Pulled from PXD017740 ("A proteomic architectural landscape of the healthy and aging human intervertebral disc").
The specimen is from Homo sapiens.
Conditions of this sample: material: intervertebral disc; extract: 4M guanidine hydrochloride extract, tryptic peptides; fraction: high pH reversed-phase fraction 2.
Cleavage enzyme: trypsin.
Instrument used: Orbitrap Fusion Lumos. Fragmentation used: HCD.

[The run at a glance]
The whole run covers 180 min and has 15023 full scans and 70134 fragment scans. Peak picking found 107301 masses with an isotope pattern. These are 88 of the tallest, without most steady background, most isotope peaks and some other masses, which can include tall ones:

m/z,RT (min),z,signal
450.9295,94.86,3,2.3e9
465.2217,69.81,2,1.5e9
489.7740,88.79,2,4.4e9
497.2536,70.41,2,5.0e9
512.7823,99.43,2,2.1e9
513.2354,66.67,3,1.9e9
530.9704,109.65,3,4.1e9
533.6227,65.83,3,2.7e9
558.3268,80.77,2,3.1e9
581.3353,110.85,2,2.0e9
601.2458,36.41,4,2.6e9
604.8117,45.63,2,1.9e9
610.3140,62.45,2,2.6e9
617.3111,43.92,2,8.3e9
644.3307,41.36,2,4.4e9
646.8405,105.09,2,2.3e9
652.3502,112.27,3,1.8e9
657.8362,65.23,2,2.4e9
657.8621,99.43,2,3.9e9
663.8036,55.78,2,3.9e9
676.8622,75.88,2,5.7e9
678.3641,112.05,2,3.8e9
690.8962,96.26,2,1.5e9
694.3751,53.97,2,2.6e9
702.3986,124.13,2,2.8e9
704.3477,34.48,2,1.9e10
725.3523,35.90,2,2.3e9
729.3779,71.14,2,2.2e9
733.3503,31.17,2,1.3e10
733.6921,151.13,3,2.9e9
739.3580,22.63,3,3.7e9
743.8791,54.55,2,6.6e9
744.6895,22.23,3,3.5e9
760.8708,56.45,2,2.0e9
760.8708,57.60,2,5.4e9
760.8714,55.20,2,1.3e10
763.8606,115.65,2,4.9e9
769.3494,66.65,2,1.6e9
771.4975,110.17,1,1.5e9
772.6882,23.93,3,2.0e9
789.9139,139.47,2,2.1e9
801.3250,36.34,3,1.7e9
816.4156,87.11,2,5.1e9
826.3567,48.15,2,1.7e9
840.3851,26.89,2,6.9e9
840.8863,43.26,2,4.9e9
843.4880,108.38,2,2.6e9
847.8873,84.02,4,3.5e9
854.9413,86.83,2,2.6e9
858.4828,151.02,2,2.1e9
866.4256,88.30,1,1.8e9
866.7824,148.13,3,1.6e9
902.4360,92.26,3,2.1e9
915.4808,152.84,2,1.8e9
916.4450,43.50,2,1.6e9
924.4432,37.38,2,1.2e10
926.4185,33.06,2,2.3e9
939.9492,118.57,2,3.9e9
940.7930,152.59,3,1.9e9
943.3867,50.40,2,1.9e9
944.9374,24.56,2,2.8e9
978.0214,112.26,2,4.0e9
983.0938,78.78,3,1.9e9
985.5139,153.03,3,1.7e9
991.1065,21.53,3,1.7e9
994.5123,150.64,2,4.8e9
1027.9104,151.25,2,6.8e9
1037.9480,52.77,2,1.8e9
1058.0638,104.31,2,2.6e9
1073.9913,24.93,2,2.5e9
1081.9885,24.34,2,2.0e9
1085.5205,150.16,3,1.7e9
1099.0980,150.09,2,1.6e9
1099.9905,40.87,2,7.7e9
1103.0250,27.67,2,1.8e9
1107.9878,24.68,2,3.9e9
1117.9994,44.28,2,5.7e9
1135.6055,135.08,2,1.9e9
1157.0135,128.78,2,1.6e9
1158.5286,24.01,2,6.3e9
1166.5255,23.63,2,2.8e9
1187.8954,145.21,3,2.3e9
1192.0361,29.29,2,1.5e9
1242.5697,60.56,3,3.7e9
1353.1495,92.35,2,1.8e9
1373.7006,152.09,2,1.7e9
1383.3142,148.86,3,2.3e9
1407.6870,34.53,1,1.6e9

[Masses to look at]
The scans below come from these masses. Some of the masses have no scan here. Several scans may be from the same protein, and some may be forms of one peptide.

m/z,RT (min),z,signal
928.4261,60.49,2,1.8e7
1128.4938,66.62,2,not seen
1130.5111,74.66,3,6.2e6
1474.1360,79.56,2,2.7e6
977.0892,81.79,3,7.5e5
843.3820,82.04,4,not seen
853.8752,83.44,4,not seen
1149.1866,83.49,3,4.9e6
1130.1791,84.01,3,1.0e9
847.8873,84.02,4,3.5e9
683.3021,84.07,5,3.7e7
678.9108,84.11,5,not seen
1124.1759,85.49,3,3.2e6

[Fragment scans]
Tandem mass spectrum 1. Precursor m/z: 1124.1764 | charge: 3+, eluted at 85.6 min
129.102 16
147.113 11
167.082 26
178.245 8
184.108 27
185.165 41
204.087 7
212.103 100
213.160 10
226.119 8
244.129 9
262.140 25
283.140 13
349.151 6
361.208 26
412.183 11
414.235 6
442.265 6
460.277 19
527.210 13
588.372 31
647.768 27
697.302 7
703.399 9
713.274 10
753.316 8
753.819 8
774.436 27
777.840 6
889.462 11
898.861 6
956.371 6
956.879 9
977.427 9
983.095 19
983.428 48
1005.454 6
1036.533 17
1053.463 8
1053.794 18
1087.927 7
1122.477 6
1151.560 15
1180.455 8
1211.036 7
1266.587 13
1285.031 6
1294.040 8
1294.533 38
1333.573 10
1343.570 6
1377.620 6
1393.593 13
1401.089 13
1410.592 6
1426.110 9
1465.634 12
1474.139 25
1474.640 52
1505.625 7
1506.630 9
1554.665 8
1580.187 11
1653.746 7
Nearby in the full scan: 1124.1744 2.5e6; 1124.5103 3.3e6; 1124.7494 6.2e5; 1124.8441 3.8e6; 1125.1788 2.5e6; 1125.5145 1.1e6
Likeliest peptide: LVPNPGQEDADRD[-18.0106]GVGDVC[+57.0215]QDDFDADKVVDK, probability 0.30 or LVPNPGQEDAD[-18.0106]RDGVGDVC[+57.0215]QDDFDADKVVDK, probability 0.30 or LVPNPGQEDADRDGVGD[-18.0106]VC[+57.0215]QDDFDADKVVDK, probability 0.25
Same sequence; the site is what is uncertain.
Source protein: Cartilage oligomeric matrix protein (COMP, P49747)
What each peak is for the first candidate:
y1-H2O	129.102
y1	147.113
a2	185.165
b2	213.160
y2-H2O	244.129
y2	262.140
internal PGQ	283.140
y3	361.208
internal PGQE	412.183
internal ADKV	414.235
y4-H2O	442.265
y4	460.277
internal PGQED	527.210
y5	588.372
y6	703.399
y7	774.436
y13++	777.840
y8	889.462
y9	1036.533
y29+++	1053.463
y29+++ 13C	1053.794
y10	1151.560
y22++	1211.036
y11	1266.587
y12-NH3	1377.620
y27-NH3++	1465.634
y27++	1474.139
y27++ 13C	1474.640
y13	1554.665
y14	1653.746

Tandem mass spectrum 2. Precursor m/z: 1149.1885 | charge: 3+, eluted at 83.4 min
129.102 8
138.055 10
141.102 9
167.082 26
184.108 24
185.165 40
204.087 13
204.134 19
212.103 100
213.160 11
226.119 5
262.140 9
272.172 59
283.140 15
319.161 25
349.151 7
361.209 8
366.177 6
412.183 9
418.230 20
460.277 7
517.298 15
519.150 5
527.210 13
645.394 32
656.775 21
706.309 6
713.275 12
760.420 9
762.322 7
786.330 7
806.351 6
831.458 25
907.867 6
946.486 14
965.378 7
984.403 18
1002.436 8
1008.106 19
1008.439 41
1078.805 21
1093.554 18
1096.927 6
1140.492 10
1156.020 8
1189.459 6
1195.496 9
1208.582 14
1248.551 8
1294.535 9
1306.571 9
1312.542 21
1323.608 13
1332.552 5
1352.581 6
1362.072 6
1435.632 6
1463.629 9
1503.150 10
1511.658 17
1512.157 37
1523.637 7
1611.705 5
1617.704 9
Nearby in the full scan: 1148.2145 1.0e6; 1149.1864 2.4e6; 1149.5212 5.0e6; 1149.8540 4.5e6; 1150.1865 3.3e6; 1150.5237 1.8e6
Likeliest peptide: LVPNPGQEDADRDGVGDVC[+57.0215]QDDFDADKVVDK[+57.0215], probability 0.25 or LVPNPGQEDADRDGVGDVC[+57.0215]QDDFDADKVVD[+57.0215]K, probability 0.10 or LVPNPGQEDADRDGVGDVC[+57.0215]QDDFDADK[+57.0215]VVDK, probability 0.05
Same sequence; the site is what is uncertain.
Source protein: Cartilage oligomeric matrix protein (COMP, P49747), if the peptide is right
What each peak is for the first candidate:
a2	185.165
y1	204.134
b2	213.160
internal PGQ	283.140
y2	319.161
internal PNPG	366.177
internal PGQE	412.183
y3	418.230
y4	517.298
internal C[+57.0215]QDD	519.150
internal PGQED	527.210
y5	645.394
y6	760.420
y13++	806.351
y7	831.458
y8	946.486
y9	1093.554
y10	1208.582
y22++	1248.551
y11-NH3	1306.571
y11	1323.608
y24-NH3++	1362.072
y27-NH3++	1503.150
y27++	1511.658
y27++ 13C	1512.157
y13	1611.705

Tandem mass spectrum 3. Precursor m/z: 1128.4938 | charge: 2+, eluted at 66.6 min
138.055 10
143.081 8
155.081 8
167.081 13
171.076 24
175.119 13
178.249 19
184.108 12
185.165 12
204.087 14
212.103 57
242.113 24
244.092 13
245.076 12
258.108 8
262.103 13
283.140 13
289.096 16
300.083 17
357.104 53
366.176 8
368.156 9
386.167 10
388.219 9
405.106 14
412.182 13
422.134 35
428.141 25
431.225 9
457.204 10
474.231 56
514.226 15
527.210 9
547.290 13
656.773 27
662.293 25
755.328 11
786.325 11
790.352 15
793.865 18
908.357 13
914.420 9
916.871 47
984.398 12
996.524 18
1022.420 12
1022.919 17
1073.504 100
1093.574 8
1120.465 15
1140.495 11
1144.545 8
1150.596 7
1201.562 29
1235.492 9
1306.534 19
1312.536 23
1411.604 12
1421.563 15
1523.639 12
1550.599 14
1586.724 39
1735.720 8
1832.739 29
Likeliest peptide: LVPNPGQEDADRDGVGDVC[+57.0215]QD, probability 0.90
Source protein: Cartilage oligomeric matrix protein (COMP, P49747)
What each peak is:
a2	185.165
y2-H2O	244.092
y2-NH3	245.076
y2	262.103
internal PGQ	283.140
internal PNPG	366.176
y3-NH3	405.106
internal PGQE	412.182
y3	422.134
internal PGQED	527.210
y17-NH3++	908.357
y17++	916.871
y19++	1022.420
y19++ 13C	1022.919
y10	1120.465
y11	1235.492
y12	1306.534
y13	1421.563
y14	1550.599
y17	1832.739

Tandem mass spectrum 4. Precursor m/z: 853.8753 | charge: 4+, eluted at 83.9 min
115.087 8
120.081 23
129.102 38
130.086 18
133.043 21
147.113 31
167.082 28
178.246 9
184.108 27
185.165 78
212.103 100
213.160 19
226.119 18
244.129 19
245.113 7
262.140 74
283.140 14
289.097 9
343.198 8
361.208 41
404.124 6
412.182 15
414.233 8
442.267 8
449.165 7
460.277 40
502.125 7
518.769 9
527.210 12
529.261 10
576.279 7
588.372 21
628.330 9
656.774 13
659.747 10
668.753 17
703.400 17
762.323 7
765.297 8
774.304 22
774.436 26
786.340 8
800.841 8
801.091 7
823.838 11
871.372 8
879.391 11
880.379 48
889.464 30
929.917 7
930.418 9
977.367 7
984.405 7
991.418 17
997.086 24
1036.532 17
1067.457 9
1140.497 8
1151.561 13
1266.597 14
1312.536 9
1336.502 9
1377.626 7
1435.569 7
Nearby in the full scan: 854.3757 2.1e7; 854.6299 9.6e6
Likeliest peptide: LVPNPGQEDADRDGVGDVC[+57.0215]QDDFDADKVVDK with an aluminium ion in place of three protons (+23.958 Da) (unlocalised), probability 0.90
Source protein: Cartilage oligomeric matrix protein (COMP, P49747)
What each peak is:
imm(F)	120.081
y1-H2O	129.102
y1-NH3	130.086
imm(C(cam))	133.043
y1	147.113
internal PN-CO	184.108
a2	185.165
internal PN	212.103
b2	213.160
y2-H2O	244.129
y2-NH3	245.113
y2	262.140
internal PGQ	283.140
internal C[+57.0215]Q	289.097
y3-H2O	343.198
y3	361.208
internal C[+57.0215]QD	404.124
internal ADKV	414.233
y4-H2O	442.267
internal DFDA	449.165
y4	460.277
y9++	518.769
y10++	576.279
y5	588.372
y6	703.400
y7	774.436
y29++++	800.841
y29++++ 13C	801.091
b17-H2O++	871.372
b17++	880.379
y8	889.464
b18++	929.917
b18++ 13C	930.418
y27+++	997.086
y9	1036.532
y29+++	1067.457
y10	1151.561
y11	1266.597
y12-NH3	1377.626

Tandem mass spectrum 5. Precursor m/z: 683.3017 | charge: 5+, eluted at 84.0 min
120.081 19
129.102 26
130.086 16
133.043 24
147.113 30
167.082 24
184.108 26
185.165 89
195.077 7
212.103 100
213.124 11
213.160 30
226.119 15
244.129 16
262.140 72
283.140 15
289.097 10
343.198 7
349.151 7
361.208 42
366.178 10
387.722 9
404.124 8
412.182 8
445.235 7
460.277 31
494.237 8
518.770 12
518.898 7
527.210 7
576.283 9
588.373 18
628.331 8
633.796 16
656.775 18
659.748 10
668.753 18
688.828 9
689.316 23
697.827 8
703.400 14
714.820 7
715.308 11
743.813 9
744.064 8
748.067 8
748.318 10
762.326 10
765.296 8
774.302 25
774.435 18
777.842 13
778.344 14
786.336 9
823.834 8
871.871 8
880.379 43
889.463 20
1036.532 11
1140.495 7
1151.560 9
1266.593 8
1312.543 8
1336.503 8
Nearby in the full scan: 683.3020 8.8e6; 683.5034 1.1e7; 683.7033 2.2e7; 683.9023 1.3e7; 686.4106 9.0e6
The same neutral mass as scan 4, at another charge and at about the same time. The peaks in common include scan 4's y6, y7, y8, y9, y9++, y10, y10++ and y11.
Likeliest peptide: LVPNPGQEDADRDGVGDVC[+57.0215]QDDFDADKVVDK with an aluminium ion in place of three protons (+23.958 Da); the site is not settled, probability 0.90
Source protein: Cartilage oligomeric matrix protein (COMP, P49747)
What each peak is:
imm(F)	120.081
y1-H2O	129.102
y1-NH3	130.086
imm(C(cam))	133.043
y1	147.113
internal PN-CO	184.108
a2	185.165
internal PN	212.103
b2	213.160
y2-H2O	244.129
y2	262.140
internal PGQ	283.140
internal C[+57.0215]Q	289.097
y3-H2O	343.198
y3	361.208
internal PNPG	366.178
y7++	387.722
internal C[+57.0215]QD	404.124
y8++	445.235
y4	460.277
internal PNPGQ	494.237
y9++	518.770
y13+++	518.898
y10++	576.283
y5	588.373
y11++	633.796
y12-H2O++	688.828
y12-NH3++	689.316
y12++	697.827
y6	703.400
y7	774.435
y13++	777.842
y13++ 13C	778.344
b17-NH3++	871.871
b17++	880.379
y8	889.463
y9	1036.532
y10	1151.560
y11	1266.593

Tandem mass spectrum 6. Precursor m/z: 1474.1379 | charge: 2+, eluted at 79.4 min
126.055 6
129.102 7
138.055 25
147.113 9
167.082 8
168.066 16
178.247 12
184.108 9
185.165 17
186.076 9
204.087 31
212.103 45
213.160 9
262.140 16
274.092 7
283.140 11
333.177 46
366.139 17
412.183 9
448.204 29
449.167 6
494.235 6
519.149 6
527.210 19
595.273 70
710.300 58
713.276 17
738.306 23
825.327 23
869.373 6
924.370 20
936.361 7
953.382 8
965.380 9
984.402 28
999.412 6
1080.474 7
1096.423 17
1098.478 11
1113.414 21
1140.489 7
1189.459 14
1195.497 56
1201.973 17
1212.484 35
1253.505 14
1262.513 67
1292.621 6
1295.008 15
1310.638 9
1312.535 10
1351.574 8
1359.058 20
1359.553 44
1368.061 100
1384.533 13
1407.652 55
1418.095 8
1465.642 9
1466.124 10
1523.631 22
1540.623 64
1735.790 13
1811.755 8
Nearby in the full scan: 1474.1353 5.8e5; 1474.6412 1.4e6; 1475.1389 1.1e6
Against scan 3, the neutral mass is about 691.29 Da heavier. Shifted by that mass, divided by the ion's charge: scan 3's y2 to 953.382 (y8 here), y3 to 1113.414 (y9 here), y10 to 1811.755 (y16 here), y17++ to 1262.513 (y23++ here), y19++ to 1368.061 (y25++ here).
Likeliest peptide: LVPNPGQEDADRDGVGDVC[+57.0215]QDDFDADK, probability 0.99
Source protein: Cartilage oligomeric matrix protein (COMP, P49747)
What each peak is:
y1-H2O	129.102
y1	147.113
internal PN-CO	184.108
a2	185.165
internal PN	212.103
b2	213.160
y2	262.140
internal PGQ	283.140
y3	333.177
internal PGQE	412.183
y4	448.204
internal DFDA	449.167
internal PNPGQ	494.235
internal C[+57.0215]QDD	519.149
internal PGQED	527.210
y5	595.273
y6	710.300
y7	825.327
y8-NH3	936.361
y8	953.382
y18++	999.412
y9	1113.414
y10	1212.484
y23-H2O++	1253.505
y23++	1262.513
b12	1292.621
y25-H2O++	1359.058
y25-NH3++	1359.553
y25++	1368.061
y12	1384.533
b13	1407.652
y14	1540.623
b17	1735.790
y16	1811.755

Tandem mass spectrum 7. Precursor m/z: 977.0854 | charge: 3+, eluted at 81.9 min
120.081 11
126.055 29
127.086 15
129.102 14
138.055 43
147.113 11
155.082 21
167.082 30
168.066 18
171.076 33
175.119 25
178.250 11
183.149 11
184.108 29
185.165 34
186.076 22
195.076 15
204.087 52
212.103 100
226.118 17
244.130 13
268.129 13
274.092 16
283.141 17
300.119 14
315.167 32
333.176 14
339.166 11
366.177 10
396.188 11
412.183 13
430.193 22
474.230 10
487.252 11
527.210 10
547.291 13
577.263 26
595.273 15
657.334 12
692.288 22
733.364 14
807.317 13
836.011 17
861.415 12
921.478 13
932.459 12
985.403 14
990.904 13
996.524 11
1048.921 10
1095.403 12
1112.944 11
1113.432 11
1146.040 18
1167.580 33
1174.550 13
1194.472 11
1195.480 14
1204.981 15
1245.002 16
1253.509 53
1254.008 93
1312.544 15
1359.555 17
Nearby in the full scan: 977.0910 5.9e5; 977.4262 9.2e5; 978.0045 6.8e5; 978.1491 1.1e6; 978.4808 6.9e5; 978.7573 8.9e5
Likeliest peptide: no reliable match

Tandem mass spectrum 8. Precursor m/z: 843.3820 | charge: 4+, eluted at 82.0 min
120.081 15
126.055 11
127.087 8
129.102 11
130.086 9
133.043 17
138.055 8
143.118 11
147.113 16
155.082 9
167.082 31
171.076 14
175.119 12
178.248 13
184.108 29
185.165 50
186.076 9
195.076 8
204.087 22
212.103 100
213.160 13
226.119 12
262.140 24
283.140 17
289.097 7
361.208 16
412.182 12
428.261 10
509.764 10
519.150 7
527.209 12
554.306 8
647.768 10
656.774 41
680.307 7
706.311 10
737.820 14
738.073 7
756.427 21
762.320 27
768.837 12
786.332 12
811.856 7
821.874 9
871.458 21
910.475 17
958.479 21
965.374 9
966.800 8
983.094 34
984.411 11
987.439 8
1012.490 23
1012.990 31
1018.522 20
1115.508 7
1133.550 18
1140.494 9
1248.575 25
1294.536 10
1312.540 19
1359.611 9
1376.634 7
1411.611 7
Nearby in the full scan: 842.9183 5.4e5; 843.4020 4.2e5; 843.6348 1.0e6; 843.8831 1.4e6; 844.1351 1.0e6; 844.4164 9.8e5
Likeliest peptide: LVPNPGQEDADRDGVGDVC[+57.0215]QDDFDAD[-18.0106]KVVDK, probability 0.35
Source protein: Cartilage oligomeric matrix protein (COMP, P49747), if the peptide is right
What each peak is:
imm(F)	120.081
y1-H2O	129.102
y1-NH3	130.086
imm(C(cam))	133.043
y1	147.113
a2	185.165
b2	213.160
y2	262.140
internal PGQ	283.140
y3	361.208
internal PGQE	412.182
y9++	509.764
internal C[+57.0215]QDD	519.150
internal PGQED	527.209
y12-NH3++	680.307
y7	756.427
y13++	768.837
y8	871.458
y27+++	983.094
y9	1018.522
y10	1133.550
y11	1248.575
y12-NH3	1359.611
y12	1376.634

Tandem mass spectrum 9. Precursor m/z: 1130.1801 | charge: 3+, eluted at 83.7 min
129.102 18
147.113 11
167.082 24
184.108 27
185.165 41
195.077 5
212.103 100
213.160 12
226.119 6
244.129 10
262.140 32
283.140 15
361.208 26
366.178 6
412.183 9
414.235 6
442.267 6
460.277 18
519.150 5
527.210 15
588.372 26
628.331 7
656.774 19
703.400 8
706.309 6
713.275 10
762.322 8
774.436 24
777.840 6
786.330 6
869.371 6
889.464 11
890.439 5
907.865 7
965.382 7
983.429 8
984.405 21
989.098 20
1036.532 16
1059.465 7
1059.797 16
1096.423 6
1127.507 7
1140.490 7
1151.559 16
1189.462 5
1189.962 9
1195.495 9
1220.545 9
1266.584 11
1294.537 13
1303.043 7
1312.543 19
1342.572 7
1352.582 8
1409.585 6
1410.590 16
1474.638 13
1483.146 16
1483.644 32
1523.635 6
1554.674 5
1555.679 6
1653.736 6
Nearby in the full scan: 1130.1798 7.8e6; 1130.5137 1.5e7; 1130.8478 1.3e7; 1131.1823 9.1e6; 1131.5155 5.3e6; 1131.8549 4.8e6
Against scan 4, the neutral mass is about 23.95 Da lighter. Recurring here: scan 4's y4, y5, y6, y7, y8, y9, y10 and y11. Shifted by that mass, divided by the ion's charge: that scan's y29+++ to 1059.465.
Likeliest peptide: LVPNPGQEDADRDGVGDVC[+57.0215]QDDFDADKVVDK, probability 0.99
Source protein: Cartilage oligomeric matrix protein (COMP, P49747)
What each peak is:
y1-H2O	129.102
y1	147.113
a2	185.165
b2	213.160
y2-H2O	244.129
y2	262.140
internal PGQ	283.140
y3	361.208
internal PNPG	366.178
internal PGQE	412.183
internal ADKV	414.235
y4-H2O	442.267
y4	460.277
internal C[+57.0215]QDD	519.150
internal PGQED	527.210
y5	588.372
y6	703.400
y7	774.436
y13++	777.840
y8	889.464
y9	1036.532
y29+++	1059.465
y29+++ 13C	1059.797
y10	1151.559
y11	1266.584
y27-NH3++	1474.638
y27++	1483.146
y27++ 13C	1483.644
y13	1554.674
b29-NH3++	1555.679
y14	1653.736

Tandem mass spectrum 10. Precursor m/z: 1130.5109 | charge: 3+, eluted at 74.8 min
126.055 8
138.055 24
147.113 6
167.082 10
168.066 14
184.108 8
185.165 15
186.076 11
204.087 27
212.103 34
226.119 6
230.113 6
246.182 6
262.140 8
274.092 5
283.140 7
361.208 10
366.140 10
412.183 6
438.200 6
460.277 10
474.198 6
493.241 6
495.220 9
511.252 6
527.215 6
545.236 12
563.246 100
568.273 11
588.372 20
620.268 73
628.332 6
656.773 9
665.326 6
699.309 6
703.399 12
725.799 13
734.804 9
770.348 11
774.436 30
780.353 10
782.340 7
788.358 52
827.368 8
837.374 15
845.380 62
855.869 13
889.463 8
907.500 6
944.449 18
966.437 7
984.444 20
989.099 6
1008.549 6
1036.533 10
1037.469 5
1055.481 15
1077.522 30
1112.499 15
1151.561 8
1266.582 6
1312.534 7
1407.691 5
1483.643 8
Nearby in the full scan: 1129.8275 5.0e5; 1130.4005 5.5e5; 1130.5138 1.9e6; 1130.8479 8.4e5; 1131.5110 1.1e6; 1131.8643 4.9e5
Likeliest peptide: LVPNPGQ[+0.9840]EDADRDGVGDVC[+57.0215]QDDFDADKVVDK, probability 0.15 or LVPNPGQEDADR[+0.9840]DGVGDVC[+57.0215]QDDFDADKVVDK, probability 0.10 or LVPNPGQEDADRDGVGDVC[+57.0215]QDDFDADKVVDK isolated at M+1, probability 0.05 or LVPN[+0.9840]PGQEDADRDGVGDVC[+57.0215]QDDFDADKVVDK, probability 0.05
Source protein: Cartilage oligomeric matrix protein (COMP, P49747), if the peptide is right
What each peak is for the first candidate:
y1	147.113
a2	185.165
y2	262.140
y3	361.208
y4	460.277
y5	588.372
y6	703.399
y7	774.436
y14++	827.368
y8	889.463
y9	1036.533
y10	1151.561
y11	1266.582
y27++	1483.643

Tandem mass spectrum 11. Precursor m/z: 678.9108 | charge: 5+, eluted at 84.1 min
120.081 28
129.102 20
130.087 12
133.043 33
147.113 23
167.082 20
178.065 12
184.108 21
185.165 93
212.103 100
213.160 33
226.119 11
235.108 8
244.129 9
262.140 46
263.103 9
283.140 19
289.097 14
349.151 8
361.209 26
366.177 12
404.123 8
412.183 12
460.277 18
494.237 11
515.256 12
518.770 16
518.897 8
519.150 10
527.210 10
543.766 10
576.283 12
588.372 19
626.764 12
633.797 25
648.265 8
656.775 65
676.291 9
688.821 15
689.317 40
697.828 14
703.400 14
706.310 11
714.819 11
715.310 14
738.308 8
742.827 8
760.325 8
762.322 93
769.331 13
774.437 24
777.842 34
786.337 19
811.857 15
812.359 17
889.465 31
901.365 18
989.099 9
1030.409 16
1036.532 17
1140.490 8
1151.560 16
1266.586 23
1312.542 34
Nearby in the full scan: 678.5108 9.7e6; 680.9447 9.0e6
Likeliest peptide: LVPNPGQEDADRDGVGDVC[+57.0215]QDDFDADKVVDK isolated at M+2, probability 0.95
Source protein: Cartilage oligomeric matrix protein (COMP, P49747)
What each peak is:
imm(F)	120.081
y1-H2O	129.102
y1-NH3	130.087
imm(C(cam))	133.043
y1	147.113
internal PN-CO	184.108
a2	185.165
internal PN	212.103
b2	213.160
internal DF-CO	235.108
y2-H2O	244.129
y2	262.140
internal DF	263.103
internal PGQ	283.140
internal C[+57.0215]Q	289.097
y3	361.209
internal PNPG	366.177
internal C[+57.0215]QD	404.123
internal PGQE	412.183
y4	460.277
internal PNPGQ	494.237
y9++	518.770
y13+++	518.897
internal C[+57.0215]QDD	519.150
internal PGQED	527.210
y10++	576.283
y5	588.372
y11++	633.797
y12-H2O++	688.821
y12-NH3++	689.317
y12++	697.828
y6	703.400
y13-NH3++	769.331
y7	774.437
y13++	777.842
y8	889.465
y27+++	989.099
y9	1036.532
y10	1151.560
y11	1266.586

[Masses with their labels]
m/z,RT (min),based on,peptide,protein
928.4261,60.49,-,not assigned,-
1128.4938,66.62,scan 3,LVPNPGQEDADRDGVGDVC[+57.0215]QD,COMP
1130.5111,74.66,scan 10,LVPNPGQ[+0.9840]EDADRDGVGDVC[+57.0215]QDDFDADKVVDK (only a guess),"COMP, if the peptide is right"
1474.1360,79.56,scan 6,LVPNPGQEDADRDGVGDVC[+57.0215]QDDFDADK,COMP
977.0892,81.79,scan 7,not assigned,-
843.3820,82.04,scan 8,LVPNPGQEDADRDGVGDVC[+57.0215]QDDFDAD[-18.0106]KVVDK (only a guess),"COMP, if the peptide is right"
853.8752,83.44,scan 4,LVPNPGQEDADRDGVGDVC[+57.0215]QDDFDADKVVDK with an aluminium ion in place of three protons (+23.958 Da); the site is not settled,COMP
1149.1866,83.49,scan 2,LVPNPGQEDADRDGVGDVC[+57.0215]QDDFDADKVVDK[+57.0215] (only a guess),"COMP, if the peptide is right"
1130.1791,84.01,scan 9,LVPNPGQEDADRDGVGDVC[+57.0215]QDDFDADKVVDK,COMP
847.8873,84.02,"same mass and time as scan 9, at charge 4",LVPNPGQEDADRDGVGDVC[+57.0215]QDDFDADKVVDK,COMP
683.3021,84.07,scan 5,"LVPNPGQEDADRDGVGDVC[+57.0215]QDDFDADKVVDK plus an aluminium ion in place of three protons (+23.958 Da), site not determined",COMP
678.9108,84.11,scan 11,LVPNPGQEDADRDGVGDVC[+57.0215]QDDFDADKVVDK isolated at M+2,COMP
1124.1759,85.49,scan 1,LVPNPGQEDADRD[-18.0106]GVGDVC[+57.0215]QDDFDADKVVDK (site uncertain),COMP

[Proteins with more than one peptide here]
- Scans 1, 3, 4, 5, 6, 9 and 11: 3 peptides of Cartilage oligomeric matrix protein (COMP, P49747). These scans cover residues 486-516 of its 757 residues. Scans 2, 8 and 10 may belong here too.